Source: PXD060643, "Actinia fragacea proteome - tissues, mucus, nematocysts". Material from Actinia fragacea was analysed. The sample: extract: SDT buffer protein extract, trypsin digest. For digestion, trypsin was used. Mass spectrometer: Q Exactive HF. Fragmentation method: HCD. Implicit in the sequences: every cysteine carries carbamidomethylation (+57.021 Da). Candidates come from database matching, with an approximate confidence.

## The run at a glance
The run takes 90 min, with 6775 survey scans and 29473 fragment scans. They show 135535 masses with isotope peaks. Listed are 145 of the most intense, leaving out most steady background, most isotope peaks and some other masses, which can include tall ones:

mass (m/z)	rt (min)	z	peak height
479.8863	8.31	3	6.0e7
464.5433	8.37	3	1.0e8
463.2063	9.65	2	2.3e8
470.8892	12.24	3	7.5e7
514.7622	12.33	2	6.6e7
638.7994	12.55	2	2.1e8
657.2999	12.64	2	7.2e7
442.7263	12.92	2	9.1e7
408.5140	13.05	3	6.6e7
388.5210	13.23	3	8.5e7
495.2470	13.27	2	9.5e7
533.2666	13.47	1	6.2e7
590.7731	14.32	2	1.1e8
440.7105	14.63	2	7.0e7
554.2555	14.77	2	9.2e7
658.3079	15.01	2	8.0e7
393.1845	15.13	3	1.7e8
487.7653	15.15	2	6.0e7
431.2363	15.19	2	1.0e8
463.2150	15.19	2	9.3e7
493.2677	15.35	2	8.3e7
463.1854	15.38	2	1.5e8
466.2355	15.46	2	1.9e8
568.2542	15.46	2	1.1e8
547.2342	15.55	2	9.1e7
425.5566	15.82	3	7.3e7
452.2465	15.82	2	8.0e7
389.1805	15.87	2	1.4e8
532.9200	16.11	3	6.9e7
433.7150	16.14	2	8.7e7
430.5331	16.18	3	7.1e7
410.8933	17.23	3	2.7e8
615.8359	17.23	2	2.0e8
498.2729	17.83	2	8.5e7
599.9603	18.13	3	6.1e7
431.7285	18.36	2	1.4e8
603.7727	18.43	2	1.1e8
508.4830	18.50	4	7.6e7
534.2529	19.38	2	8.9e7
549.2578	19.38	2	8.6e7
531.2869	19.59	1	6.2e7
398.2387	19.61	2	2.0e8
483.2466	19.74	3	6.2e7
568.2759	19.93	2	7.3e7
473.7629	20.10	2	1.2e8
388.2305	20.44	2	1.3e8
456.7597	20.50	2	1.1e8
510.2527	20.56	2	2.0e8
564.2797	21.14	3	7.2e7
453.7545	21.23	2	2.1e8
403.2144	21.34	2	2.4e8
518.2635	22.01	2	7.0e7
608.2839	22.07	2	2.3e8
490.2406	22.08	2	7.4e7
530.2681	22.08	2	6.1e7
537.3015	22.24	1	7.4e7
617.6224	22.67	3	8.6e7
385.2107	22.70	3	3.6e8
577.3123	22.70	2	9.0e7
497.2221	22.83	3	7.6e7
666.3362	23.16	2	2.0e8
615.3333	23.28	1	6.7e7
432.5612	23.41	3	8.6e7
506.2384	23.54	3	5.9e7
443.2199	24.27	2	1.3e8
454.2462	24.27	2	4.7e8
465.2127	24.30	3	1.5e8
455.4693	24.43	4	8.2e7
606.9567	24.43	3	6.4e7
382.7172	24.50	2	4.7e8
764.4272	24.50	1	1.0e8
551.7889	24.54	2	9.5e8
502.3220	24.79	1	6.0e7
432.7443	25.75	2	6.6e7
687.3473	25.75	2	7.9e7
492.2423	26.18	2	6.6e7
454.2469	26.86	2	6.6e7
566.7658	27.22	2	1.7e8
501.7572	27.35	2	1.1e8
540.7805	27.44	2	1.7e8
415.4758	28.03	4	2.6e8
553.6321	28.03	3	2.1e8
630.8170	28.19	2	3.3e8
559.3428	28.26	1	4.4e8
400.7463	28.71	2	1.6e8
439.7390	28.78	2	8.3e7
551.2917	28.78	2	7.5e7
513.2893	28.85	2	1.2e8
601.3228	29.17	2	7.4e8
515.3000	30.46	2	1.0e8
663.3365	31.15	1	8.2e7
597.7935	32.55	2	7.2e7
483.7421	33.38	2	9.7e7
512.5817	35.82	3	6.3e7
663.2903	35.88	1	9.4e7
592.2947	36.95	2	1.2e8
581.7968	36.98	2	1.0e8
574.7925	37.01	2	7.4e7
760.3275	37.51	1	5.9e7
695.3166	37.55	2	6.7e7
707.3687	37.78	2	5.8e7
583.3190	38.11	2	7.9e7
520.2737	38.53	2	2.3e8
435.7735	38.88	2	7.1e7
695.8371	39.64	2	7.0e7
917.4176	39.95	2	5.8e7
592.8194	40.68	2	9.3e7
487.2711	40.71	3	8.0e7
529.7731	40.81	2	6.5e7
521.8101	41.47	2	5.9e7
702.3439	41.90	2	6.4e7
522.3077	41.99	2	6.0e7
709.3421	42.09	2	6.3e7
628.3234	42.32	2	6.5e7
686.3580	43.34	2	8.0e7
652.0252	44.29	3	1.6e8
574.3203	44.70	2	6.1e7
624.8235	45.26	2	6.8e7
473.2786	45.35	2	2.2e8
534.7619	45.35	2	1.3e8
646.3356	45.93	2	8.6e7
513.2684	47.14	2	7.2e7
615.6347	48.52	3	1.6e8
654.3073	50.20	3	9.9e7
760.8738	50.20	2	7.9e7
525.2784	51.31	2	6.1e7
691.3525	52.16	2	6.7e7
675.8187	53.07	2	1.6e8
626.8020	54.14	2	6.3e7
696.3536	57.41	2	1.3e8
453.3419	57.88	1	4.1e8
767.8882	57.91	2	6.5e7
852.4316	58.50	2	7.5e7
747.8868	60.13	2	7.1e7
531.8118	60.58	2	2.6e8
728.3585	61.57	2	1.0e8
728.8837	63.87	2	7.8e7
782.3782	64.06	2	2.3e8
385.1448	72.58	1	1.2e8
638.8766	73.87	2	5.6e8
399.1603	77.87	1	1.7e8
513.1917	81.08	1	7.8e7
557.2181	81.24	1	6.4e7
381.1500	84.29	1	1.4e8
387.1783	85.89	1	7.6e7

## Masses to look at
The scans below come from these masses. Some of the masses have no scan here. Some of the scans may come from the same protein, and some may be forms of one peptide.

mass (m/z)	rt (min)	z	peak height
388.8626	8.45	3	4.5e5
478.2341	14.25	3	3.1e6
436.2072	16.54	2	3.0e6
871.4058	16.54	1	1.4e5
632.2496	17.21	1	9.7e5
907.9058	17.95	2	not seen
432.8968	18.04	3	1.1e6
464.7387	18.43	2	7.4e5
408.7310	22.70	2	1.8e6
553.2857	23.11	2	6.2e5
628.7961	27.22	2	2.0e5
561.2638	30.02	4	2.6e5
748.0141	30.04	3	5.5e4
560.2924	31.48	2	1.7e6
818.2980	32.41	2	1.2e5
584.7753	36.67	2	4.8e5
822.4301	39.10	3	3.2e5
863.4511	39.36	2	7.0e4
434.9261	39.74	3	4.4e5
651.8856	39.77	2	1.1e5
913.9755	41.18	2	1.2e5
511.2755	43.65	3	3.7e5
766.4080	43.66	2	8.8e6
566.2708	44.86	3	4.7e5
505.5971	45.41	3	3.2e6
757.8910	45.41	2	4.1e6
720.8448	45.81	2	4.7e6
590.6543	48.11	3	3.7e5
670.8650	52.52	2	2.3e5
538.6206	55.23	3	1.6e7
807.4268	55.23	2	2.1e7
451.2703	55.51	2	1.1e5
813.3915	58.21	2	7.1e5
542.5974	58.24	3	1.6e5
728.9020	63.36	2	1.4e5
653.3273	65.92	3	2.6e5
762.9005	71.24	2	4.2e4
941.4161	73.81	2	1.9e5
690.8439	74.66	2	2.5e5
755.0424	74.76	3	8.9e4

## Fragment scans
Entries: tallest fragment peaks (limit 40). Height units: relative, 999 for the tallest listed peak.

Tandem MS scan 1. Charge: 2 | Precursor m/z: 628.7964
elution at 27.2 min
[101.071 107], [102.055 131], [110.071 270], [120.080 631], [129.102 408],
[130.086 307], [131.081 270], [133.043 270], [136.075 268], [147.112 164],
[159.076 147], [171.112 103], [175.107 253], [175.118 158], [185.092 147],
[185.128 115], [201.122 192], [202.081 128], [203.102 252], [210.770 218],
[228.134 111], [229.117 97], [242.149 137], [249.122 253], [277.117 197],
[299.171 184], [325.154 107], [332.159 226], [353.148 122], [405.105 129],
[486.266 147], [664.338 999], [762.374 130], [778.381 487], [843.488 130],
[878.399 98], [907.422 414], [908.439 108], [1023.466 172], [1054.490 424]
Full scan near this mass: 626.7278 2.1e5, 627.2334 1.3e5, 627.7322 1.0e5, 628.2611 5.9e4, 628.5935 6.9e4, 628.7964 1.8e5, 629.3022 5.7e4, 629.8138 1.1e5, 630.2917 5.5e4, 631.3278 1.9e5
Leading candidate: TTFENPTYAGR - 99%
Source protein: Integrin beta (LOC116295643, A0A6P8I3A9, Actinia tenebrosa)
Explained peaks:
m/z 102.055: imm(E)
m/z 120.080: imm(F)
m/z 136.075: imm(Y)
m/z 175.107: a2
m/z 175.118: y1
m/z 185.092: b2-H2O
m/z 203.102: b2
m/z 249.122: TF internal
m/z 277.117: FE internal
m/z 332.159: b3-H2O
m/z 664.338: y6
m/z 778.381: y7
m/z 907.422: y8
m/z 1054.490: y9

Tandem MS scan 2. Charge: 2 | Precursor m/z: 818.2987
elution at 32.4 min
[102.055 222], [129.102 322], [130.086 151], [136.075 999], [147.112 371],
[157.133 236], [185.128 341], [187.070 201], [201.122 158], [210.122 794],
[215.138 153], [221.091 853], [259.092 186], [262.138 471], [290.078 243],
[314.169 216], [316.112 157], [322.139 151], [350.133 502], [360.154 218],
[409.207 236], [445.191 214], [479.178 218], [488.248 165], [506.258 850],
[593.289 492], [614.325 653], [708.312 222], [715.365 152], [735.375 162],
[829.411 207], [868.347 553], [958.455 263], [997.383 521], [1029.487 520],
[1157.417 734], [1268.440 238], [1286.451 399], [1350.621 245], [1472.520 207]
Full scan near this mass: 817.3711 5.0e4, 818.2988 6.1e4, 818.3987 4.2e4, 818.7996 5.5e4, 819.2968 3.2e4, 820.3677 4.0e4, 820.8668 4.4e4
Leading candidate: YGEECECDSPFDK - 99%
Source protein: Integrin beta (LOC116295643, A0A6P8I3A9, Actinia tenebrosa)
Explained peaks:
m/z 102.055: imm(E)
m/z 129.102: y1-H2O
m/z 130.086: y1-NH3
m/z 136.075: imm(Y)
m/z 147.112: y1
m/z 187.070: GE internal
m/z 221.091: b2
m/z 259.092: EE internal
m/z 262.138: y2
m/z 290.078: EC internal
m/z 316.112: GEE internal
m/z 322.139: a3
m/z 350.133: b3
m/z 360.154: PFD internal
m/z 409.207: y3
m/z 479.178: b4
m/z 488.248: y4-H2O
m/z 506.258: y4
m/z 593.289: y5
m/z 708.312: y6
m/z 868.347: y7
m/z 997.383: y8
m/z 1157.417: y9
m/z 1268.440: y10-H2O
m/z 1286.451: y10
m/z 1472.520: y12

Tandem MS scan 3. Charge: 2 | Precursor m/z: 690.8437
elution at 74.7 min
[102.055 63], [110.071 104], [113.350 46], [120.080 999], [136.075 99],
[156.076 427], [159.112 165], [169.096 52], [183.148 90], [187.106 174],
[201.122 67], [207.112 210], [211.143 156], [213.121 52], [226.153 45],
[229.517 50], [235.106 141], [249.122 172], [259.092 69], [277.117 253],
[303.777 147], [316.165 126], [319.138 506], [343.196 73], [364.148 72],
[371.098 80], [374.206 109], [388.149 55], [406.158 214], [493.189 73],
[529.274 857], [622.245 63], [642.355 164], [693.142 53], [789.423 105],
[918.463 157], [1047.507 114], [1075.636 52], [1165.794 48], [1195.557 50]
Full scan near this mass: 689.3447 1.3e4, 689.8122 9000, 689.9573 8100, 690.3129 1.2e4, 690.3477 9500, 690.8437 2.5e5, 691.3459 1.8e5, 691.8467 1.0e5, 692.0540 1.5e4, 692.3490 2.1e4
Leading candidate: VSFEEFLPIYH - 99%
Source protein: Myosin-2 essential light chain-like (LOC116297489, A0A6P8I212, Actinia tenebrosa)
Explained peaks:
m/z 102.055: imm(E)
m/z 110.071: imm(H)
m/z 120.080: imm(F)
m/z 136.075: imm(Y)
m/z 156.076: y1
m/z 159.112: a2
m/z 169.096: b2-H2O
m/z 183.148: LP-CO internal
m/z 187.106: b2
m/z 207.112: SF-CO internal
m/z 211.143: LP internal
m/z 235.106: SF internal
m/z 249.122: FE-CO internal
m/z 259.092: EE internal
m/z 277.117: FE internal
m/z 316.165: b3-H2O
m/z 319.138: y2
m/z 364.148: SFE internal
m/z 374.206: PIY internal
m/z 388.149: FEE-H2O internal
m/z 406.158: FEE internal
m/z 493.189: SFEE internal
m/z 529.274: y4
m/z 642.355: y5
m/z 789.423: y6
m/z 918.463: y7
m/z 1047.507: y8

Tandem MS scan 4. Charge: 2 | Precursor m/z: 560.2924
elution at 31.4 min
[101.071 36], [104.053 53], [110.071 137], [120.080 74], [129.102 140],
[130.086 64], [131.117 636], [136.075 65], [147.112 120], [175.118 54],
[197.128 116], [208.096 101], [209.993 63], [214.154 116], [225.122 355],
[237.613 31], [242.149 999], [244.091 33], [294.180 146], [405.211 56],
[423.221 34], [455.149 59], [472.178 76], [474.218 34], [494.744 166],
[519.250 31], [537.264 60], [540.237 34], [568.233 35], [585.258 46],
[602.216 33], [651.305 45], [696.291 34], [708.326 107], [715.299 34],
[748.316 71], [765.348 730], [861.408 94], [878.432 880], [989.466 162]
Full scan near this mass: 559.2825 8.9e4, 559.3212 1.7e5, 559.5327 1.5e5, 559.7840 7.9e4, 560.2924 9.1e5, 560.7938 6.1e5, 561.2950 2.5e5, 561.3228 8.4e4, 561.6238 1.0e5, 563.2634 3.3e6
Leading candidate: LQIGGNNEFK - 99%
Source protein: Uncharacterized protein LOC116302668 (LOC116302668, A0A6P8IM20, Actinia tenebrosa)
Explained peaks:
m/z 101.071: imm(Q)
m/z 120.080: imm(F)
m/z 129.102: y1-H2O
m/z 130.086: y1-NH3
m/z 147.112: y1
m/z 214.154: a2
m/z 225.122: b2-NH3
m/z 242.149: b2
m/z 244.091: NE internal
m/z 294.180: y2
m/z 405.211: y3-H2O
m/z 423.221: y3
m/z 494.744: y9-H2O++
m/z 519.250: y4-H2O
m/z 537.264: y4
m/z 651.305: y5
m/z 708.326: y6
m/z 748.316: y7-NH3
m/z 765.348: y7
m/z 861.408: y8-NH3
m/z 878.432: y8
m/z 989.466: y9-NH3

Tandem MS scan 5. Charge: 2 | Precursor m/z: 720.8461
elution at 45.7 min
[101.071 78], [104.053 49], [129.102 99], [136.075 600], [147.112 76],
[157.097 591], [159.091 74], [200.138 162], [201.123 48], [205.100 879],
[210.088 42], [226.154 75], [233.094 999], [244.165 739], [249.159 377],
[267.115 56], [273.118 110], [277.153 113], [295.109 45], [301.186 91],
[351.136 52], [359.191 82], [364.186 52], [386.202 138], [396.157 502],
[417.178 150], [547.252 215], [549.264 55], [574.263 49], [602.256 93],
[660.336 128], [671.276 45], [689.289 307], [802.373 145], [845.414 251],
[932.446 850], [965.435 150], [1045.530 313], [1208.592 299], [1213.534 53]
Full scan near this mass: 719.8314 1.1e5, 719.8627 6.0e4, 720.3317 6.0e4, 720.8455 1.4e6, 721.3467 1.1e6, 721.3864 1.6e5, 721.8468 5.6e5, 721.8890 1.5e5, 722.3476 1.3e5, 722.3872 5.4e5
Leading candidate: TMYISGQLGMDPK - 99%
Source protein: 2-iminobutanoate/2-iminopropanoate deaminase-like isoform X2 (LOC116288938, A0A6P8HGF7, Actinia tenebrosa)
Explained peaks:
m/z 101.071: imm(Q)
m/z 104.053: imm(M)
m/z 129.102: y1-H2O
m/z 136.075: imm(Y)
m/z 147.112: y1
m/z 201.123: IS internal
m/z 205.100: a2
m/z 226.154: y2-H2O
m/z 233.094: b2
m/z 244.165: y2
m/z 249.159: YI-CO internal
m/z 267.115: MY-CO internal
m/z 273.118: SGQ internal
m/z 277.153: YI internal
m/z 295.109: MY internal
m/z 359.191: y3
m/z 364.186: YIS internal
m/z 386.202: ISGQ internal
m/z 396.157: b3
m/z 417.178: LGMD internal
m/z 547.252: y5
m/z 660.336: y6
m/z 845.414: y8
m/z 932.446: y9
m/z 1045.530: y10
m/z 1208.592: y11

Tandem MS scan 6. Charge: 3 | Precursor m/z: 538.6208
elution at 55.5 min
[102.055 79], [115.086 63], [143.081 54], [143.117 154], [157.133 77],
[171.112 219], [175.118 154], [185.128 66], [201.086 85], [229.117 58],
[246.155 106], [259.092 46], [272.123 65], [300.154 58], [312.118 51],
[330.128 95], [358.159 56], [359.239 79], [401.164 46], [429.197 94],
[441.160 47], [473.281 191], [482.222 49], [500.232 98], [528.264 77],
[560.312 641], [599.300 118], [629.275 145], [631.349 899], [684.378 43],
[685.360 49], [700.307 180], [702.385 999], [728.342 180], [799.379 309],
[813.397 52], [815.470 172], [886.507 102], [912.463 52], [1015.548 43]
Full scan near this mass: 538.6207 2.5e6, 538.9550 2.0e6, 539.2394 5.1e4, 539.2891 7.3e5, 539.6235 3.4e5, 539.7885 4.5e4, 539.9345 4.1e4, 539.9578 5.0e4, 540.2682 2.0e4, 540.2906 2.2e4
Leading candidate: VAVEEAEALAASNLAR - 99%
Source protein: Myosin heavy chain, striated muscle-like isoform X1 (LOC116299520, A0A6P8IE54, Actinia tenebrosa)
Explained peaks:
m/z 102.055: imm(E)
m/z 115.086: AA-CO internal
m/z 143.081: AA internal
m/z 143.117: a2
m/z 157.133: AL-CO internal
m/z 171.112: b2
m/z 175.118: y1
m/z 185.128: AL internal
m/z 201.086: EA internal
m/z 229.117: VE internal
m/z 246.155: y2
m/z 259.092: EE internal
m/z 272.123: AEA internal
m/z 300.154: AVE internal
m/z 312.118: EEA-H2O internal
m/z 330.128: EEA internal
m/z 358.159: VEE internal
m/z 359.239: y3
m/z 401.164: EAEA internal
m/z 429.197: AVEE internal
m/z 473.281: y4
m/z 528.264: b5
m/z 560.312: y5
m/z 599.300: b6
m/z 631.349: y6
m/z 684.378: y7-H2O
m/z 685.360: y7-NH3
m/z 702.385: y7
m/z 728.342: b7
m/z 799.379: b8
m/z 815.470: y8
m/z 886.507: y9
m/z 912.463: b9
m/z 1015.548: y10

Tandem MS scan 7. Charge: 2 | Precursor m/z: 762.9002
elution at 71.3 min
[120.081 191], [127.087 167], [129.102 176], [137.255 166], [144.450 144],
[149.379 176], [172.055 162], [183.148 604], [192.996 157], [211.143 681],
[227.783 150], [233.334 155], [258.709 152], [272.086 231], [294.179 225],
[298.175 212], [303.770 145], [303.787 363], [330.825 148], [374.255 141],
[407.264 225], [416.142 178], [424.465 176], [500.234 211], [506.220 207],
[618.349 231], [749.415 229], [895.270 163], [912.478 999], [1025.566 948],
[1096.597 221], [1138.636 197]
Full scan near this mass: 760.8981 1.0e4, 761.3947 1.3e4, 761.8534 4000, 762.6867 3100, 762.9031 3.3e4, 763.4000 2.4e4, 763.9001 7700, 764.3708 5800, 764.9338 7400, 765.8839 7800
Leading candidate: DSSPLLYENVLFK - 99%
Source protein: Ankyrin repeat and SAM domain-containing protein 1A-like (LOC116286376, A0A6P8H7P4, Actinia tenebrosa)
Explained peaks:
m/z 120.081: imm(F)
m/z 129.102: y1-H2O
m/z 183.148: PL-CO internal
m/z 211.143: PL internal
m/z 272.086: b3-H2O
m/z 294.179: y2
m/z 298.175: SPL internal
m/z 407.264: y3
m/z 500.234: b5
m/z 506.220: YENV internal
m/z 618.349: y10++
m/z 749.415: y6
m/z 912.478: y7
m/z 1025.566: y8
m/z 1138.636: y9

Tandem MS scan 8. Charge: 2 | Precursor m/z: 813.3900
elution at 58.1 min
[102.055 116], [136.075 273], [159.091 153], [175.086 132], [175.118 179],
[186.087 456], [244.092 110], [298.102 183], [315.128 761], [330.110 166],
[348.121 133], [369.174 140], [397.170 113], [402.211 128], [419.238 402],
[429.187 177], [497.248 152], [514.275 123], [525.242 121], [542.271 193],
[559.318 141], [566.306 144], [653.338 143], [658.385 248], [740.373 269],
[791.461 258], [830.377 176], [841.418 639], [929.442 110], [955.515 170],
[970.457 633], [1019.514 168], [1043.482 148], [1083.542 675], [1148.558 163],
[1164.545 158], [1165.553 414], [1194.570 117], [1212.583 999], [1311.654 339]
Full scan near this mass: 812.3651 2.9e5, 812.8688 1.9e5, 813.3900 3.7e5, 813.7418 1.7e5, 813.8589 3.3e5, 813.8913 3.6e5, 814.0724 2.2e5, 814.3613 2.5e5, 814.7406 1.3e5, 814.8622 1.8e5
Leading candidate: ANEVELETSSFPFR - 99%
Source protein: FAD-linked oxidoreductase DDB_G0289697-like (LOC116302398, A0A6P8IKQ8, Actinia tenebrosa)
Explained peaks:
m/z 102.055: imm(E)
m/z 175.118: y1
m/z 186.087: b2
m/z 244.092: NE internal
m/z 298.102: b3-NH3
m/z 315.128: b3
m/z 397.170: b4-NH3
m/z 402.211: y3-NH3
m/z 419.238: y3
m/z 542.271: y9++
m/z 566.306: y4
m/z 653.338: y5
m/z 740.373: y6
m/z 841.418: y7
m/z 970.457: y8
m/z 1083.542: y9
m/z 1194.570: y10-H2O
m/z 1212.583: y10
m/z 1311.654: y11

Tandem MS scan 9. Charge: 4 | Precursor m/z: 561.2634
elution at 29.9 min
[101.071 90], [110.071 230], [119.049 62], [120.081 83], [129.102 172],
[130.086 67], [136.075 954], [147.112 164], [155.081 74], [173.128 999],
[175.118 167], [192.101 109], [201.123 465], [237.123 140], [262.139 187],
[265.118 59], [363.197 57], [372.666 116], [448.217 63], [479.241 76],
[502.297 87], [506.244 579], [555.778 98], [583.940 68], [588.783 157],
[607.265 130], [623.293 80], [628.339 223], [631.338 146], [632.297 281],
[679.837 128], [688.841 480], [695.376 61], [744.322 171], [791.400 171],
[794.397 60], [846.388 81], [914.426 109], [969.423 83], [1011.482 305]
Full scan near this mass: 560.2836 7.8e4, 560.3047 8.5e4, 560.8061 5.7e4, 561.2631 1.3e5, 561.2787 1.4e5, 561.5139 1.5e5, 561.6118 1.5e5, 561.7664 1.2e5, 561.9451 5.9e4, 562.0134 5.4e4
Leading candidate: YTDIHGATASDVPGIHEDTSR - 90%
Source protein: receptor protein-tyrosine kinase (LOC116295631, A0A6P8HVH2, Actinia tenebrosa)
Explained peaks:
m/z 110.071: imm(H)
m/z 136.075: imm(Y)
m/z 155.081: PG internal
m/z 175.118: y1
m/z 237.123: a2
m/z 265.118: b2
m/z 363.197: y3
m/z 372.666: y6++
m/z 506.244: y9++
m/z 555.778: y10++
m/z 583.940: y17+++
m/z 607.265: y5
m/z 744.322: y6
m/z 914.426: y8
m/z 1011.482: y9

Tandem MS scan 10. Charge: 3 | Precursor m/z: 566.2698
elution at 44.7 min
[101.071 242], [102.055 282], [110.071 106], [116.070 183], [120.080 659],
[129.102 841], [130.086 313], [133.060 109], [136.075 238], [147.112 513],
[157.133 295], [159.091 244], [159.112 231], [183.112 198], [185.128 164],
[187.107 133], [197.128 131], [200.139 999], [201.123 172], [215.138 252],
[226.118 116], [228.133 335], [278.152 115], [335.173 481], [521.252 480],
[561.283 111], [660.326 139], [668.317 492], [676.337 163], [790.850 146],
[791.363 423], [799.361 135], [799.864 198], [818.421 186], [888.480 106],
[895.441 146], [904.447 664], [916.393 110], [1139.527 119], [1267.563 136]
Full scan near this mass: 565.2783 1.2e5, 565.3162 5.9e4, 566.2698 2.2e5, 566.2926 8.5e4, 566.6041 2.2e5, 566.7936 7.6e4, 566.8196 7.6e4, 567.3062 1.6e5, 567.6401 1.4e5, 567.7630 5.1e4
Leading candidate: not identified

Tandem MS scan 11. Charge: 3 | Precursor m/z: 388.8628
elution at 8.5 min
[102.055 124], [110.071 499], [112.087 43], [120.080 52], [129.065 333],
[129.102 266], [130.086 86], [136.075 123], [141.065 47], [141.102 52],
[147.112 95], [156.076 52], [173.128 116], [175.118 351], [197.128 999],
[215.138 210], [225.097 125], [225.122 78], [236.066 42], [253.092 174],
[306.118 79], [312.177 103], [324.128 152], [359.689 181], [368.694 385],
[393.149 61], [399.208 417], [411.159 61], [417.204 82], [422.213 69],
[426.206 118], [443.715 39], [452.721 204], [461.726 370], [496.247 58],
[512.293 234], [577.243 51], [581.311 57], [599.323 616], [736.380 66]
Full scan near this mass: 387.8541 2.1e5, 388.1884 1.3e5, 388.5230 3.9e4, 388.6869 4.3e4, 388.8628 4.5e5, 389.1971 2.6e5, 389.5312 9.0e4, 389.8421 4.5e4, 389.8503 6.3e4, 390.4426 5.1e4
Leading candidate: EIADHSISHR - 99%
Source protein: Uncharacterized protein LOC116302668 (LOC116302668, A0A6P8IM20, Actinia tenebrosa)
Explained peaks:
m/z 102.055: a1
m/z 110.071: imm(H)
m/z 112.087: imm(R-NH3)
m/z 175.118: y1
m/z 215.138: a2
m/z 225.097: HS internal
m/z 225.122: b2-H2O
m/z 253.092: DH internal
m/z 312.177: y2
m/z 324.128: ADH internal
m/z 359.689: y6-H2O++
m/z 368.694: y6++
m/z 399.208: y3
m/z 411.159: ADHS internal
m/z 417.204: y7-H2O++
m/z 426.206: y7++
m/z 452.721: y8-H2O++
m/z 461.726: y8++
m/z 512.293: y4
m/z 581.311: y5-H2O
m/z 599.323: y5
m/z 736.380: y6

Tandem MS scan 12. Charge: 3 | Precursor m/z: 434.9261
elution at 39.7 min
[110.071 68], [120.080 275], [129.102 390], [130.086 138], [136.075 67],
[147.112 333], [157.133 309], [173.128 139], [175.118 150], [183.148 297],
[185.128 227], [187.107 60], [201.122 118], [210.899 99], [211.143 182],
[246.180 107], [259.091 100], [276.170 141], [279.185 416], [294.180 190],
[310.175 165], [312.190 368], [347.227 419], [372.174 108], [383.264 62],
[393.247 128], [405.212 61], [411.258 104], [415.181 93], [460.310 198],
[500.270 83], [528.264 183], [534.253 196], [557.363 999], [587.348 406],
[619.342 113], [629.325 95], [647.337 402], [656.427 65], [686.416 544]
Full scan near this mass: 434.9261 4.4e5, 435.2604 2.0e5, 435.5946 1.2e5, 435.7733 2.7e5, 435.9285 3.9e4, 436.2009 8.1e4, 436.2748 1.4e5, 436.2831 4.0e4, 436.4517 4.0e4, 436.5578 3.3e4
Leading candidate: FKEEIVPITVK - 99%
Source protein: 3-ketoacyl-CoA thiolase, mitochondrial-like (LOC116307168, A0A6P8J7X2, Actinia tenebrosa)
Explained peaks:
m/z 120.080: imm(F)
m/z 129.102: y1-H2O
m/z 130.086: y1-NH3
m/z 147.112: y1
m/z 173.128: TV-CO internal
m/z 183.148: PI-CO internal
m/z 201.122: TV internal
m/z 211.143: PI internal
m/z 246.180: y2
m/z 259.091: EE internal
m/z 276.170: b2
m/z 279.185: y5++
m/z 294.180: PIT-H2O internal
m/z 312.190: PIT internal
m/z 347.227: y3
m/z 372.174: EEI internal
m/z 405.212: b3
m/z 411.258: VPIT internal
m/z 460.310: y4
m/z 500.270: KEEI internal
m/z 534.253: b4
m/z 557.363: y5
m/z 619.342: a5
m/z 629.325: b5-H2O
m/z 647.337: b5
m/z 656.427: y6

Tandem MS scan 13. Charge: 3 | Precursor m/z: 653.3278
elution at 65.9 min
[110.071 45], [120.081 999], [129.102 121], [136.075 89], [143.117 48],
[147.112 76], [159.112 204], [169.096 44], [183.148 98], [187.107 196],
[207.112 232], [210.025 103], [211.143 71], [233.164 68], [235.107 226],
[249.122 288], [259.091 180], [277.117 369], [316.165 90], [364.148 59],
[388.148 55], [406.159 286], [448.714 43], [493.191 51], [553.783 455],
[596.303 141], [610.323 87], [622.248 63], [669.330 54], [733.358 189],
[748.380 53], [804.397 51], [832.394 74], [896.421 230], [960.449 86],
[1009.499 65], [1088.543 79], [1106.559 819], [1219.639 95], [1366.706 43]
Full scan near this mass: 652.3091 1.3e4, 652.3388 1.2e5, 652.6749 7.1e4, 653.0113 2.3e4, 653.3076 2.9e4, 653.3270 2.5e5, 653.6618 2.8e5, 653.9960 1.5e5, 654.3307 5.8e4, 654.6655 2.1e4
Against scan 3, the neutral mass is about 577.29 Da heavier. Shared peaks include that scan's b2. Shifted by that mass: scan 3's y1 to 733.358 (y6 here), y2 to 896.421 (y7 here), y4 to 1106.559 (y9 here), y5 to 1219.639 (y10 here), y6 to 1366.706 (y11 here).
Leading candidate: VSFEEFLPIYHSAYQK - 99%
Source protein: Myosin-2 essential light chain-like (LOC116297489, A0A6P8I212, Actinia tenebrosa)
Explained peaks:
m/z 110.071: imm(H)
m/z 120.081: imm(F)
m/z 129.102: y1-H2O
m/z 136.075: imm(Y)
m/z 147.112: y1
m/z 159.112: a2
m/z 169.096: b2-H2O
m/z 183.148: LP-CO internal
m/z 187.107: b2
m/z 207.112: SF-CO internal
m/z 211.143: LP internal
m/z 235.107: SF internal
m/z 249.122: FE-CO internal
m/z 259.091: EE internal
m/z 277.117: FE internal
m/z 316.165: b3-H2O
m/z 364.148: SFE internal
m/z 388.148: FEE-H2O internal
m/z 406.159: FEE internal
m/z 448.714: y7++
m/z 493.191: SFEE internal
m/z 553.783: y9++
m/z 596.303: y5
m/z 610.323: y10++
m/z 669.330: PIYHSA internal
m/z 733.358: y6
m/z 748.380: y12++
m/z 896.421: y7
m/z 1009.499: y8
m/z 1088.543: y9-H2O
m/z 1106.559: y9
m/z 1219.639: y10
m/z 1366.706: y11

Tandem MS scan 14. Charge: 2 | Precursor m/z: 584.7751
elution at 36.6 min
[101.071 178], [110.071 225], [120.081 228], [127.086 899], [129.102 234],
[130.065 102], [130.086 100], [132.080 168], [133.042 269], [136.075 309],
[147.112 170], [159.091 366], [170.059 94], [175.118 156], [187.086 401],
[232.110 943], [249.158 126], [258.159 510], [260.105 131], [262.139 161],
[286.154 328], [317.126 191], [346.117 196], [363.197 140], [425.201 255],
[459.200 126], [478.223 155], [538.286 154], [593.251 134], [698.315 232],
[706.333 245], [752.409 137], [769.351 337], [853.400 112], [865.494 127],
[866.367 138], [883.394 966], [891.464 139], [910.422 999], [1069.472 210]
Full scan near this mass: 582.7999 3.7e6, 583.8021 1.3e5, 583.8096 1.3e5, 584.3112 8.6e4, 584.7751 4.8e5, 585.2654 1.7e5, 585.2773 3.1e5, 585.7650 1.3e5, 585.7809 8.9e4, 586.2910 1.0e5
Leading candidate: VWNACLYDK - 99%
Source protein: FAD-linked oxidoreductase DDB_G0289697-like (LOC116302398, A0A6P8IKQ8, Actinia tenebrosa)
Explained peaks:
m/z 129.102: y1-H2O
m/z 130.086: y1-NH3
m/z 133.042: imm(C(cam))
m/z 136.075: imm(Y)
m/z 147.112: y1
m/z 159.091: imm(W)
m/z 258.159: a2
m/z 262.139: y2
m/z 286.154: b2
m/z 346.117: NAC internal
m/z 425.201: y3
m/z 459.200: NACL internal
m/z 538.286: y4
m/z 698.315: y5
m/z 769.351: y6
m/z 866.367: y7-NH3
m/z 883.394: y7
m/z 1069.472: y8

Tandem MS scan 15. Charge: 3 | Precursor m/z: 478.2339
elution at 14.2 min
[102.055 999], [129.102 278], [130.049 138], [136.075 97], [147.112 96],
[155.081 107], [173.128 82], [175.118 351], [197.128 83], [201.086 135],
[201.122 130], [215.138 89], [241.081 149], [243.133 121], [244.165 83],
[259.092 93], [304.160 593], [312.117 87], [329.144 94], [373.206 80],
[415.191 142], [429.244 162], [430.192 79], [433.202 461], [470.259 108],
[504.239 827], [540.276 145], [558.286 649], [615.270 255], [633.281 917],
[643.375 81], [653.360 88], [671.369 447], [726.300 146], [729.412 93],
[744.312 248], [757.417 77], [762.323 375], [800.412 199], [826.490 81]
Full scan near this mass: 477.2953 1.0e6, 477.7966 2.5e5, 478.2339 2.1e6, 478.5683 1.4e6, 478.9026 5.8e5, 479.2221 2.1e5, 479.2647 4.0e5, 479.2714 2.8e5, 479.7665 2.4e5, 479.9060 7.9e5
Leading candidate: KSQAE[Methyl]LEEAEER - 75% / K[Methyl]SQAELEEAEER - 5% / something else - 20%
The peaks do not settle the modification site.
Source protein: Myosin heavy chain, striated muscle-like isoform X1 (LOC116299520, A0A6P8IE54, Actinia tenebrosa), if the peptide is right
Explained peaks for the first candidate:
m/z 102.055: imm(E)
m/z 175.118: y1
m/z 201.086: EA internal
m/z 215.138: LE-CO internal
m/z 241.081: EE-H2O internal
m/z 243.133: LE internal
m/z 259.092: EE internal
m/z 304.160: y2
m/z 415.191: y3-H2O
m/z 430.192: SQAE[Methyl] internal
m/z 433.202: y3
m/z 504.239: y4
m/z 540.276: b5-H2O
m/z 558.286: b5
m/z 615.270: y5-H2O
m/z 633.281: y5
m/z 643.375: a6
m/z 653.360: b6-H2O
m/z 671.369: b6
m/z 744.312: y6-H2O
m/z 762.323: y6
m/z 800.412: b7

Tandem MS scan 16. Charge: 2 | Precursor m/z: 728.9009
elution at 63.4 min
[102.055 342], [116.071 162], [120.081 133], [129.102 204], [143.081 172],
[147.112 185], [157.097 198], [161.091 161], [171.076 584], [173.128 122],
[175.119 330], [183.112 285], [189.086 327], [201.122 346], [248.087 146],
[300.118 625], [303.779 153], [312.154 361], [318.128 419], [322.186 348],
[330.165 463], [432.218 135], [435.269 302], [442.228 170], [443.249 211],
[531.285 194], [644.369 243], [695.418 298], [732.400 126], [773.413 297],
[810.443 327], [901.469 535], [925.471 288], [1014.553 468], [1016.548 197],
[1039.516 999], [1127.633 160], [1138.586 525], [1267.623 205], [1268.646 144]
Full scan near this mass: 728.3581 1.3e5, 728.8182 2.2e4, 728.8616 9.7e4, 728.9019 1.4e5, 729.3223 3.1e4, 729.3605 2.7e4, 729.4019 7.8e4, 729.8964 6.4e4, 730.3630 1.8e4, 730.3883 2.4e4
Leading candidate: ISELLQEIVEQR - 99%
Source protein: Trichohyalin-like (LOC116293435, A0A6P8HLV7, Actinia tenebrosa)
Explained peaks:
m/z 102.055: imm(E)
m/z 173.128: a2
m/z 175.119: y1
m/z 183.112: b2-H2O
m/z 201.122: b2
m/z 312.154: b3-H2O
m/z 330.165: b3
m/z 432.218: y3
m/z 442.228: y7-H2O++
m/z 443.249: b4
m/z 531.285: y4
m/z 644.369: y5
m/z 773.413: y6
m/z 901.469: y7
m/z 1014.553: y8
m/z 1127.633: y9
Apparently also in the isolation window: STEVNDDFIIFR/2 at m/z 728.36, with b2 189.086, b3 318.128, y2 322.186, y3 435.269, y5 695.418, y6 810.443, y7 925.471, y8 1039.516, y9 1138.586, y10 1267.623

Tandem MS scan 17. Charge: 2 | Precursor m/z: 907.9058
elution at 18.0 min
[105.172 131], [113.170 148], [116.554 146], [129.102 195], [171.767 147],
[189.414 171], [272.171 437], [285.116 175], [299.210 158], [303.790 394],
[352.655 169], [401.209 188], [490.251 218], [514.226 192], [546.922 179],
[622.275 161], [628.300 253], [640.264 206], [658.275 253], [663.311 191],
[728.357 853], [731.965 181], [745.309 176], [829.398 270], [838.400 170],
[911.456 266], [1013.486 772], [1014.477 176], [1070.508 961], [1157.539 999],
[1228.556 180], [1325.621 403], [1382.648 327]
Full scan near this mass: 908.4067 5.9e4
Leading candidate: GSSGGSGPASGPSTPTEEPR - 90%
Source protein: Eukaryotic translation initiation factor 4 gamma 2 (LOC116289948, A0A6P8HAW6, Actinia tenebrosa)
Explained peaks:
m/z 272.171: y2
m/z 401.209: y3
m/z 640.264: b9-H2O
m/z 658.275: b9
m/z 663.311: y13++
m/z 728.357: y6
m/z 745.309: b10
m/z 829.398: y7
m/z 1013.486: y9
m/z 1070.508: y10
m/z 1157.539: y11
m/z 1325.621: y13
m/z 1382.648: y14

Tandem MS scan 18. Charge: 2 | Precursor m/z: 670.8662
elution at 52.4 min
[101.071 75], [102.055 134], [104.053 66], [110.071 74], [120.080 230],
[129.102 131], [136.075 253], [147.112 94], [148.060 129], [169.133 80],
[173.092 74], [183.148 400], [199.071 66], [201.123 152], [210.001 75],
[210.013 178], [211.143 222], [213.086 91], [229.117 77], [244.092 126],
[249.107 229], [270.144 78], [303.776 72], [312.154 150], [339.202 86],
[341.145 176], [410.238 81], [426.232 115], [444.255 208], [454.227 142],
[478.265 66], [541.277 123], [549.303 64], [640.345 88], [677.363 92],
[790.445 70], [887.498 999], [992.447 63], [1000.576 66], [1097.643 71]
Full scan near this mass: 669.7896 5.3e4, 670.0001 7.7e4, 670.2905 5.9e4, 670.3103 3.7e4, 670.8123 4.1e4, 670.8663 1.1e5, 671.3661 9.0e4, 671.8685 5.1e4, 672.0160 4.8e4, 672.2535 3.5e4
Leading candidate: AGDPLPLQAMVTK - 99%
Source protein: Ankyrin repeat and SAM domain-containing protein 1A-like (LOC116286376, A0A6P8H7P4, Actinia tenebrosa)
Explained peaks:
m/z 101.071: a2
m/z 104.053: imm(M)
m/z 129.102: y1-H2O
m/z 147.112: y1
m/z 183.148: PL-CO internal
m/z 201.123: VT internal
m/z 211.143: PL internal
m/z 213.086: DP internal
m/z 244.092: b3
m/z 339.202: PLQ internal
m/z 341.145: b4
m/z 410.238: PLQA internal
m/z 426.232: a5
m/z 444.255: y8++
m/z 454.227: b5
m/z 478.265: y4
m/z 541.277: PLQAM internal
m/z 549.303: y5
m/z 640.345: PLQAMV internal
m/z 677.363: y6
m/z 790.445: y7
m/z 887.498: y8
m/z 1000.576: y9
m/z 1097.643: y10

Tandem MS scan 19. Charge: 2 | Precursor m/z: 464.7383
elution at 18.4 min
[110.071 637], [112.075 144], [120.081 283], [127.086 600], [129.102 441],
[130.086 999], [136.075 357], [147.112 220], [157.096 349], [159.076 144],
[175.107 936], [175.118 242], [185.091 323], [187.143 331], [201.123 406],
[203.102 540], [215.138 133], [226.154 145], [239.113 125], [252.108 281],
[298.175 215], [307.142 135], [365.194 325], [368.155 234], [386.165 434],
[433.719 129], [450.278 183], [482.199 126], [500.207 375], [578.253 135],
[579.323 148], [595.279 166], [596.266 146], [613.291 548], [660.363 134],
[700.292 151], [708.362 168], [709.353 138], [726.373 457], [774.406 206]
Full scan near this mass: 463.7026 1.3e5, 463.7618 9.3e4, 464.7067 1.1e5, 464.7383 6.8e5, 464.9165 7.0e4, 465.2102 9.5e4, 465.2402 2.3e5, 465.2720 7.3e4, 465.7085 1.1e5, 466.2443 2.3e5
Leading candidate: TTILNHTE - 99%
Source protein: Glutamine synthetase (LOC116301296, A0A6P8II22, Actinia tenebrosa)
Explained peaks:
m/z 110.071: imm(H)
m/z 175.107: a2
m/z 185.091: b2-H2O
m/z 187.143: TI-CO internal
m/z 203.102: b2
m/z 215.138: TI internal
m/z 239.113: HT internal
m/z 252.108: NH internal
m/z 298.175: b3-H2O
m/z 365.194: LNH internal
m/z 368.155: y3-H2O
m/z 386.165: y3
m/z 482.199: y4-H2O
m/z 500.207: y4
m/z 595.279: y5-H2O
m/z 596.266: y5-NH3
m/z 613.291: y5
m/z 708.362: y6-H2O
m/z 709.353: y6-NH3
m/z 726.373: y6

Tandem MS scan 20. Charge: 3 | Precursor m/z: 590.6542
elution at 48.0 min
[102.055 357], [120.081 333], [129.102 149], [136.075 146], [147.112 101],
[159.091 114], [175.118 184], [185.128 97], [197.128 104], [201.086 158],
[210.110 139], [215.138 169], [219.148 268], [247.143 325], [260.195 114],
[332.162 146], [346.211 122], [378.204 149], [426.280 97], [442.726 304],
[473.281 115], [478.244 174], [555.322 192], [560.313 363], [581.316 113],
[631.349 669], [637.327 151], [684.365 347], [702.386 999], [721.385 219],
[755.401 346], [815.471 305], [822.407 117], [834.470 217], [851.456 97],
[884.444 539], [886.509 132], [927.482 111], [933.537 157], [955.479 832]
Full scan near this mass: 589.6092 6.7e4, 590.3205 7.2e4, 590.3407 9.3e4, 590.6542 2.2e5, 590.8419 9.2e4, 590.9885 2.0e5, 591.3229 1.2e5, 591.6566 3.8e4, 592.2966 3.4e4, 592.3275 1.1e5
Against scan 6, this peptide measures about 156.10 Da heavier. Shared peaks include that scan's y1, y4, y5, y6, y7, y8 and y9. Shifted by that mass: that scan's b5 to 684.365 (b6 here), b6 to 755.401 (b7 here), b7 to 884.444 (b8 here), b8 to 955.479 (b9 here).
Leading candidate: RVAVEEAEALAASNLAR - 99%
Source protein: Myosin heavy chain, striated muscle-like isoform X1 (LOC116299520, A0A6P8IE54, Actinia tenebrosa)
Explained peaks:
m/z 102.055: imm(E)
m/z 120.081: b2-NH3++
m/z 175.118: y1
m/z 185.128: AL internal
m/z 201.086: EA internal
m/z 378.204: b7++
m/z 426.280: b4
m/z 442.726: b8++
m/z 473.281: y4
m/z 478.244: b9++
m/z 555.322: b5
m/z 560.313: y5
m/z 631.349: y6
m/z 684.365: b6
m/z 702.386: y7
m/z 755.401: b7
m/z 815.471: y8
m/z 884.444: b8
m/z 886.509: y9
m/z 927.482: a9
m/z 955.479: b9

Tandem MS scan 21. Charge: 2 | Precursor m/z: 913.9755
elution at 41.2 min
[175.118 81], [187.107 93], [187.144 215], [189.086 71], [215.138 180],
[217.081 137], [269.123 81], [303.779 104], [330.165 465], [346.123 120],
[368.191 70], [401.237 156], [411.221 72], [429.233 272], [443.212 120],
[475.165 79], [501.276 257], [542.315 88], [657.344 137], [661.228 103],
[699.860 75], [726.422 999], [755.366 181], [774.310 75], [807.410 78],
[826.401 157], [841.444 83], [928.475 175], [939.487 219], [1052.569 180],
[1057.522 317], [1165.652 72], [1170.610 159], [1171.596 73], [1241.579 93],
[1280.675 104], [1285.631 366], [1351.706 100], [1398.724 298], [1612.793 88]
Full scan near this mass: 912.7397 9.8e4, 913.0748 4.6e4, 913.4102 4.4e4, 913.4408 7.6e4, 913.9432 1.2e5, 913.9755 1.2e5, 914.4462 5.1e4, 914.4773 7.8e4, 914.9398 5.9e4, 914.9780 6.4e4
Leading candidate: TIDVIDIESDPKPQTR - 99%
Source protein: Antho-RFamide neuropeptides type 2-like isoform X1 (LOC116295815, A0A6P8I4A8, Actinia tenebrosa)
Explained peaks:
m/z 175.118: y1
m/z 187.144: a2
m/z 189.086: ES-CO internal
m/z 215.138: b2
m/z 217.081: ES internal
m/z 330.165: b3
m/z 401.237: a4
m/z 411.221: b4-H2O
m/z 429.233: b4
m/z 443.212: DVID internal
m/z 501.276: y4
m/z 542.315: b5
m/z 657.344: b6
m/z 699.860: y12++
m/z 726.422: y6
m/z 841.444: y7
m/z 928.475: y8
m/z 1057.522: y9
m/z 1170.610: y10
m/z 1285.631: y11
m/z 1398.724: y12
m/z 1612.793: y14

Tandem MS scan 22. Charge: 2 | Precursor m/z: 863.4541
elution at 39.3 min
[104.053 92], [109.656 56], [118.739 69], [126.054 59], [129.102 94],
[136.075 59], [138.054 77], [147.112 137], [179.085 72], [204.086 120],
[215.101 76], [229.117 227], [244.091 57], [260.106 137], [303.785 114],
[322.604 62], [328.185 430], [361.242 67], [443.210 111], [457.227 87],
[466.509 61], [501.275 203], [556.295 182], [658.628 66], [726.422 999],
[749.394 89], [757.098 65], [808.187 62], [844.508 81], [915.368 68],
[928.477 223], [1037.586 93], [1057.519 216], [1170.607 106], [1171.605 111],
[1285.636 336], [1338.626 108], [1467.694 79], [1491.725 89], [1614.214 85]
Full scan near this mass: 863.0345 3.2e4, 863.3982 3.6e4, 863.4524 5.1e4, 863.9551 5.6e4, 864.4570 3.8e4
Relative to scan 21, the neutral mass is about 101.04 Da lighter. Recurring here: scan 21's y4, y6, y8, y9, y10 and y11. Moved by the same mass: that scan's b3 to 229.117 (b2 here), b4 to 328.185 (b3 here), b6 to 556.295 (b5 here).
Leading candidate: IDVIDIESDPKPQTR - 99%
Source protein: Antho-RFamide neuropeptides type 2-like isoform X1 (LOC116295815, A0A6P8I4A8, Actinia tenebrosa)
Explained peaks:
m/z 215.101: DV internal
m/z 229.117: b2
m/z 328.185: b3
m/z 443.210: DVID internal
m/z 501.275: y4
m/z 556.295: b5
m/z 726.422: y6
m/z 749.394: y13++
m/z 928.477: y8
m/z 1057.519: y9
m/z 1170.607: y10
m/z 1171.605: y10 isotope
m/z 1285.636: y11

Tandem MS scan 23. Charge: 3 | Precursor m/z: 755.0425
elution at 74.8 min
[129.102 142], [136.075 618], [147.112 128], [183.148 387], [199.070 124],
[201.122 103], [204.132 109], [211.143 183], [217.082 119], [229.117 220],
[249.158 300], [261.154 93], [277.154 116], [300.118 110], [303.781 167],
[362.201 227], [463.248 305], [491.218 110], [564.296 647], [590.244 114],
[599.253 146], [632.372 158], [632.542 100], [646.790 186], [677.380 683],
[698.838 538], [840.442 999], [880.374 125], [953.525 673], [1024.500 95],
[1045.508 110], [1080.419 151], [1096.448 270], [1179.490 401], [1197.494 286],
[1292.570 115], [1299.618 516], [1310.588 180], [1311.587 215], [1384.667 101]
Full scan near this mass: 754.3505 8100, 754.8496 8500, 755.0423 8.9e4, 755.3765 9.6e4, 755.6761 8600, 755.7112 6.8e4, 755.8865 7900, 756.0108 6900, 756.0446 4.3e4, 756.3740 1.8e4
Leading candidate: VPGDFNSYTDTIIYITTTGGK - 98%
Source protein: FAD-linked oxidoreductase DDB_G0289697-like (LOC116302398, A0A6P8IKQ8, Actinia tenebrosa)
Explained peaks:
m/z 129.102: y1-H2O
m/z 136.075: imm(Y)
m/z 147.112: y1
m/z 199.070: TD-H2O internal
m/z 204.132: y2
m/z 217.082: TD internal
m/z 249.158: IY-CO internal
m/z 261.154: y3
m/z 277.154: IY internal
m/z 362.201: y4
m/z 463.248: y5
m/z 564.296: y6
m/z 677.380: y7
m/z 840.442: y8
m/z 880.374: b8
m/z 953.525: y9
m/z 1096.448: b10
m/z 1179.490: b11-H2O
m/z 1197.494: b11
m/z 1292.570: b12-H2O
m/z 1310.588: b12
m/z 1311.587: b12 isotope

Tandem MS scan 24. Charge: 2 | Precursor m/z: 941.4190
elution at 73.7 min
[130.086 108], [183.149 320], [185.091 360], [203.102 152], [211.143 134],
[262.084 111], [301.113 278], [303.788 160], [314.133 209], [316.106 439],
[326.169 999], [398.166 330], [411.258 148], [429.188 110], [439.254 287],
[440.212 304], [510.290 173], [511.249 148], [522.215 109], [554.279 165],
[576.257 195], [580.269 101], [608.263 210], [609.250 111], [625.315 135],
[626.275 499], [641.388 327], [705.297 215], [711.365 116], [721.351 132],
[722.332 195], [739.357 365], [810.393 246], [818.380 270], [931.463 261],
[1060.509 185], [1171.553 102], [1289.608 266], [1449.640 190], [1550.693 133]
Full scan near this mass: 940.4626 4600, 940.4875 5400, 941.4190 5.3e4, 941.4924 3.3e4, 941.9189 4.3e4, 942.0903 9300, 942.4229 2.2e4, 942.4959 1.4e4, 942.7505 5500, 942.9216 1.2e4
Leading candidate: none found

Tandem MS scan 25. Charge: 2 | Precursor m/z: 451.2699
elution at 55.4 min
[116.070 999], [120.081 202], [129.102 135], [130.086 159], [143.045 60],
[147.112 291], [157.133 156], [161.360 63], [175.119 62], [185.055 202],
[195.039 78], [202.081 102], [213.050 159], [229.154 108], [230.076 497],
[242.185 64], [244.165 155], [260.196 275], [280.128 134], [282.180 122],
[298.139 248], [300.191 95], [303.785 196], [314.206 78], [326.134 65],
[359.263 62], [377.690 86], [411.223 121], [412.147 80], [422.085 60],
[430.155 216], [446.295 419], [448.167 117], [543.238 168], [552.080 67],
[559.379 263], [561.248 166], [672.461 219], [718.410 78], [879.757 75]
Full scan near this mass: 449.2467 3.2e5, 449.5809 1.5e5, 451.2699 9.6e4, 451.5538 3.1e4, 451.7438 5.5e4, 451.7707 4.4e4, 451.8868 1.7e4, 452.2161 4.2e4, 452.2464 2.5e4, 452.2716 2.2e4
Leading candidate: DNLLSVLK - 99%
Source protein: Trichohyalin-like (LOC116293435, A0A6P8HLV7, Actinia tenebrosa)
Explained peaks:
m/z 129.102: y1-H2O
m/z 130.086: y1-NH3
m/z 147.112: y1
m/z 202.081: a2
m/z 213.050: b2-NH3
m/z 230.076: b2
m/z 242.185: y2-H2O
m/z 260.196: y2
m/z 282.180: LSV-H2O internal
m/z 300.191: LSV internal
m/z 314.206: LLS internal
m/z 326.134: b3-NH3
m/z 359.263: y3
m/z 446.295: y4
m/z 559.379: y5
m/z 672.461: y6

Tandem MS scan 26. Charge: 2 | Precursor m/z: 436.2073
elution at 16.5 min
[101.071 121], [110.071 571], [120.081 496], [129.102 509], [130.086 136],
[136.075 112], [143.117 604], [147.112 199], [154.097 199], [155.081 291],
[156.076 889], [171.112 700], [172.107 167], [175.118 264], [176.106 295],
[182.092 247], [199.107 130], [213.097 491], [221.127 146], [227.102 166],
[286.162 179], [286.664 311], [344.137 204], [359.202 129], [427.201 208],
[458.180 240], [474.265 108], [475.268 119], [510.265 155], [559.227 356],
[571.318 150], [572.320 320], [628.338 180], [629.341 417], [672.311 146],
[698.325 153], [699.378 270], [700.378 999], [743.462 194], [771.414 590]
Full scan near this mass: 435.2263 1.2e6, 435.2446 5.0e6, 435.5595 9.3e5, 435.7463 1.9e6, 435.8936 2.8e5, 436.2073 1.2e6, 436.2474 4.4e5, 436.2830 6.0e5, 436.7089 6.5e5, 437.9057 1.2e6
Leading candidate: QALTNMGH - 99%
Source protein: 2-iminobutanoate/2-iminopropanoate deaminase-like isoform X2 (LOC116288938, A0A6P8HGF7, Actinia tenebrosa)
Explained peaks:
m/z 101.071: a1
m/z 110.071: imm(H)
m/z 156.076: y1
m/z 172.107: a2
m/z 182.092: b2-H2O
m/z 213.097: y2
m/z 344.137: y3
m/z 427.201: prec-H2O++
m/z 458.180: y4
m/z 510.265: b5-H2O
m/z 559.227: y5
m/z 672.311: y6
m/z 698.325: b7-H2O

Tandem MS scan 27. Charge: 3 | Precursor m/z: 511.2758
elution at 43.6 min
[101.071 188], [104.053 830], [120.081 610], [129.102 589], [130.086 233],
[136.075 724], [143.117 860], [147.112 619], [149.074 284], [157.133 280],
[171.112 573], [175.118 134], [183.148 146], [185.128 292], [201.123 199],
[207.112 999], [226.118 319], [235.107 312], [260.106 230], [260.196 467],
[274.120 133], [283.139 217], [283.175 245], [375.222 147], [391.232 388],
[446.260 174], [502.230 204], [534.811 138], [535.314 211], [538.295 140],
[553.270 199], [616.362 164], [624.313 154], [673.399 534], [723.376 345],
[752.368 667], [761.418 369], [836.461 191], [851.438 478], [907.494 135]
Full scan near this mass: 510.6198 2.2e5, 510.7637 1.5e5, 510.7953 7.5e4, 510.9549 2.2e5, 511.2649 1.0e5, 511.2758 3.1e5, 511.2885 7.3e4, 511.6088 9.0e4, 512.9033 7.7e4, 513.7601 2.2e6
Leading candidate: APGAIGAYSQAVIADK - 90%
Source protein: 2-iminobutanoate/2-iminopropanoate deaminase-like isoform X2 (LOC116288938, A0A6P8HGF7, Actinia tenebrosa)
Explained peaks:
m/z 101.071: imm(Q)
m/z 129.102: y1-H2O
m/z 130.086: y1-NH3
m/z 136.075: imm(Y)
m/z 147.112: y1
m/z 226.118: b3
m/z 446.260: y4
m/z 538.295: b7
m/z 616.362: y6

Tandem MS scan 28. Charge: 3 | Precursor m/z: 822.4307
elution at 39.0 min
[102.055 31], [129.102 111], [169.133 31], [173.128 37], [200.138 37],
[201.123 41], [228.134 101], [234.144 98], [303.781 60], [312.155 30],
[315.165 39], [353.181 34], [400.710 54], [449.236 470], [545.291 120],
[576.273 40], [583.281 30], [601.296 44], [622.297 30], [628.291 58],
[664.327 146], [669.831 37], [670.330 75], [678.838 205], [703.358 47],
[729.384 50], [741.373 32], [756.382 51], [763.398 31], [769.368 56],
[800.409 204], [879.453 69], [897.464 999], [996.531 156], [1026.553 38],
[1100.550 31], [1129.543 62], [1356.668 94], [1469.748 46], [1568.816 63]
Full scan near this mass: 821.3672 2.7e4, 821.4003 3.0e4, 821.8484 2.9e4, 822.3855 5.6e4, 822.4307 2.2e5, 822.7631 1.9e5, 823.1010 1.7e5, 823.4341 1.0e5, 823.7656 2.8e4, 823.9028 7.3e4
Leading candidate: INSNTAKPSISNEIVPPSAPVDSK - 99%
Source protein: Eukaryotic translation initiation factor 4 gamma 2 (LOC116289948, A0A6P8HAW6, Actinia tenebrosa)
Explained peaks:
m/z 102.055: imm(E)
m/z 129.102: y1-H2O
m/z 173.128: SI-CO internal
m/z 200.138: a2
m/z 201.123: SI internal
m/z 228.134: b2
m/z 234.144: y2
m/z 312.155: PVD internal
m/z 315.165: b3
m/z 353.181: PPSA internal
m/z 400.710: y8++
m/z 449.236: y9++
m/z 545.291: y5
m/z 583.281: b6-H2O
m/z 601.296: b6
m/z 628.291: PSISNE internal
m/z 669.831: b13-H2O++
m/z 670.330: b13-NH3++
m/z 678.838: b13++
m/z 703.358: y7
m/z 729.384: b7
m/z 800.409: y8
m/z 879.453: y9-H2O
m/z 897.464: y9
m/z 996.531: y10
m/z 1026.553: b10
m/z 1356.668: b13
m/z 1469.748: b14
m/z 1568.816: b15

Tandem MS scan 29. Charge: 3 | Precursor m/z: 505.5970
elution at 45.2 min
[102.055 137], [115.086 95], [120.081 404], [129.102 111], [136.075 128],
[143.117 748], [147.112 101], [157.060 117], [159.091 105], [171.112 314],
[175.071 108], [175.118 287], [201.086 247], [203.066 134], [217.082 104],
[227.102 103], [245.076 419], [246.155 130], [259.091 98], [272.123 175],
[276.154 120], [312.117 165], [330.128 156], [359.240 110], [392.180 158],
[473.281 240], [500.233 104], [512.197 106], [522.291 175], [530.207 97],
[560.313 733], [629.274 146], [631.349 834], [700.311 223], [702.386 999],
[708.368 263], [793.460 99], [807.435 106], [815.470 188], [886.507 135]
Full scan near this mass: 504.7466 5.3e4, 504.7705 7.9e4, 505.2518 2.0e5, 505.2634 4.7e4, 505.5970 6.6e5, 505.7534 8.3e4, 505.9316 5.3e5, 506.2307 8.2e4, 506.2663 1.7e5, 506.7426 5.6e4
Relative to scan 6, this peptide measures about 99.07 Da lighter. Recurring here: that scan's y2, y3, y4, y5, y6, y7, y8 and y9. Moved by the same mass: scan 6's b6 to 500.233 (b5 here), b7 to 629.274 (b6 here), b8 to 700.311 (b7 here).
Leading candidate: AVEEAEALAASNLAR - 99%
Source protein: Myosin heavy chain, striated muscle-like isoform X1 (LOC116299520, A0A6P8IE54, Actinia tenebrosa)
Explained peaks:
m/z 102.055: imm(E)
m/z 143.117: a2
m/z 171.112: b2
m/z 175.118: y1
m/z 201.086: EA internal
m/z 246.155: y2
m/z 259.091: EE internal
m/z 272.123: AEA internal
m/z 312.117: EEA-H2O internal
m/z 330.128: EEA internal
m/z 359.240: y3
m/z 473.281: y4
m/z 500.233: b5
m/z 560.313: y5
m/z 629.274: b6
m/z 631.349: y6
m/z 700.311: b7
m/z 702.386: y7
m/z 815.470: y8
m/z 886.507: y9

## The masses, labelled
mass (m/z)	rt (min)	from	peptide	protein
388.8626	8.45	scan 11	EIADHSISHR	Uncharacterized protein LOC116302668 (A0A6P8IM20)
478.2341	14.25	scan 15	KSQAE[Methyl]LEEAEER (uncertain)	Myosin heavy chain, striated muscle-like isoform X1 (A0A6P8IE54), if the peptide is right
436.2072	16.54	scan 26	QALTNMGH	2-iminobutanoate/2-iminopropanoate deaminase-like isoform X2 (A0A6P8HGF7)
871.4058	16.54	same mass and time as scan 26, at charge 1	QALTNMGH	2-iminobutanoate/2-iminopropanoate deaminase-like isoform X2 (A0A6P8HGF7)
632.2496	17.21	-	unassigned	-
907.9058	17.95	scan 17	GSSGGSGPASGPSTPTEEPR	Eukaryotic translation initiation factor 4 gamma 2 (A0A6P8HAW6)
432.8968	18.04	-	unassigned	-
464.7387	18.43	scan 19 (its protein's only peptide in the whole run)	TTILNHTE	Glutamine synthetase (A0A6P8II22) (rests on one peptide)
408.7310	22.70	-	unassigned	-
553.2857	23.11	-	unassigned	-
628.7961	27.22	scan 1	TTFENPTYAGR	Integrin beta (A0A6P8I3A9)
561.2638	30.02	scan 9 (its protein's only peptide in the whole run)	YTDIHGATASDVPGIHEDTSR	receptor protein-tyrosine kinase (A0A6P8HVH2) (rests on one peptide)
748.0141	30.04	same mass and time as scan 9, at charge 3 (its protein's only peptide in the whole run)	YTDIHGATASDVPGIHEDTSR	receptor protein-tyrosine kinase (A0A6P8HVH2) (rests on one peptide)
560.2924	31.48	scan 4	LQIGGNNEFK	Uncharacterized protein LOC116302668 (A0A6P8IM20)
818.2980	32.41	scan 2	YGEECECDSPFDK	Integrin beta (A0A6P8I3A9)
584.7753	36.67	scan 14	VWNACLYDK	FAD-linked oxidoreductase DDB_G0289697-like (A0A6P8IKQ8)
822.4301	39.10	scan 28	INSNTAKPSISNEIVPPSAPVDSK	Eukaryotic translation initiation factor 4 gamma 2 (A0A6P8HAW6)
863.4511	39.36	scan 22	IDVIDIESDPKPQTR	Antho-RFamide neuropeptides type 2-like isoform X1 (A0A6P8I4A8)
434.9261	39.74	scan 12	FKEEIVPITVK	3-ketoacyl-CoA thiolase, mitochondrial-like (A0A6P8J7X2)
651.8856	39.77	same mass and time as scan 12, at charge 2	FKEEIVPITVK	3-ketoacyl-CoA thiolase, mitochondrial-like (A0A6P8J7X2)
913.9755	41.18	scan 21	TIDVIDIESDPKPQTR	Antho-RFamide neuropeptides type 2-like isoform X1 (A0A6P8I4A8)
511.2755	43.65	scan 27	APGAIGAYSQAVIADK	2-iminobutanoate/2-iminopropanoate deaminase-like isoform X2 (A0A6P8HGF7)
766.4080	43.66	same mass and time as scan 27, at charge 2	APGAIGAYSQAVIADK	2-iminobutanoate/2-iminopropanoate deaminase-like isoform X2 (A0A6P8HGF7)
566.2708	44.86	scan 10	unassigned	-
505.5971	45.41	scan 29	AVEEAEALAASNLAR	Myosin heavy chain, striated muscle-like isoform X1 (A0A6P8IE54)
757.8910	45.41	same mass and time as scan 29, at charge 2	AVEEAEALAASNLAR	Myosin heavy chain, striated muscle-like isoform X1 (A0A6P8IE54)
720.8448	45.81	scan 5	TMYISGQLGMDPK	2-iminobutanoate/2-iminopropanoate deaminase-like isoform X2 (A0A6P8HGF7)
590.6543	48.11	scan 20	RVAVEEAEALAASNLAR	Myosin heavy chain, striated muscle-like isoform X1 (A0A6P8IE54)
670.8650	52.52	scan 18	AGDPLPLQAMVTK	Ankyrin repeat and SAM domain-containing protein 1A-like (A0A6P8H7P4)
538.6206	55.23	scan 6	VAVEEAEALAASNLAR	Myosin heavy chain, striated muscle-like isoform X1 (A0A6P8IE54)
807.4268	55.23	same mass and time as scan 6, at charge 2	VAVEEAEALAASNLAR	Myosin heavy chain, striated muscle-like isoform X1 (A0A6P8IE54)
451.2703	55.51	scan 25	DNLLSVLK	Trichohyalin-like (A0A6P8HLV7)
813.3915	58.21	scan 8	ANEVELETSSFPFR	FAD-linked oxidoreductase DDB_G0289697-like (A0A6P8IKQ8)
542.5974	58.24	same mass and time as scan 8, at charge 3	ANEVELETSSFPFR	FAD-linked oxidoreductase DDB_G0289697-like (A0A6P8IKQ8)
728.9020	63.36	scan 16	ISELLQEIVEQR	Trichohyalin-like (A0A6P8HLV7)
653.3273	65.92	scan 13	VSFEEFLPIYHSAYQK	Myosin-2 essential light chain-like (A0A6P8I212)
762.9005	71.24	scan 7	DSSPLLYENVLFK	Ankyrin repeat and SAM domain-containing protein 1A-like (A0A6P8H7P4)
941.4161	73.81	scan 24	unassigned	-
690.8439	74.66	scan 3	VSFEEFLPIYH	Myosin-2 essential light chain-like (A0A6P8I212)
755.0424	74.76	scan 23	VPGDFNSYTDTIIYITTTGGK	FAD-linked oxidoreductase DDB_G0289697-like (A0A6P8IKQ8)

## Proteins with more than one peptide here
- Scans 1 and 2: 2 peptides of Integrin beta (LOC116295643, A0A6P8I3A9, Actinia tenebrosa). These scans cover residues 476-488 and 774-784 of its 784 residues.
- Scans 3 and 13: 2 peptides of Myosin-2 essential light chain-like (LOC116297489, A0A6P8I212, Actinia tenebrosa). These scans cover residues 60-75 of its 146 residues.
- Scans 4 and 11: 2 peptides of Uncharacterized protein LOC116302668 (LOC116302668, A0A6P8IM20, Actinia tenebrosa). These scans cover residues 117-126 and 170-179 of its 382 residues.
- Scans 5, 26 and 27: 3 peptides of 2-iminobutanoate/2-iminopropanoate deaminase-like isoform X2 (LOC116288938, A0A6P8HGF7, Actinia tenebrosa). These scans cover residues 22-50 and 65-72 of its 143 residues.
- Scans 6, 20 and 29: 3 peptides of Myosin heavy chain, striated muscle-like isoform X1 (LOC116299520, A0A6P8IE54, Actinia tenebrosa). These scans cover residues 1869-1885 of its 1948 residues. Scan 15 may belong here too.
- Scans 7 and 18: 2 peptides of Ankyrin repeat and SAM domain-containing protein 1A-like (LOC116286376, A0A6P8H7P4, Actinia tenebrosa). These scans cover residues 473-485 and 992-1004 of its 1450 residues.
- Scans 8, 14 and 23: 3 peptides of FAD-linked oxidoreductase DDB_G0289697-like (LOC116302398, A0A6P8IKQ8, Actinia tenebrosa). These scans cover residues 31-39 and 334-368 of its 444 residues.
- Scans 16 and 25: 2 peptides of Trichohyalin-like (LOC116293435, A0A6P8HLV7, Actinia tenebrosa). These scans cover residues 641-652 and 1690-1697 of its 3318 residues.
- Scans 17 and 28: 2 peptides of Eukaryotic translation initiation factor 4 gamma 2 (LOC116289948, A0A6P8HAW6, Actinia tenebrosa). These scans cover residues 393-416 and 1103-1122 of its 1578 residues.
- Scans 21 and 22: 2 peptides of Antho-RFamide neuropeptides type 2-like isoform X1 (LOC116295815, A0A6P8I4A8, Actinia tenebrosa). These scans cover residues 371-386 of its 416 residues.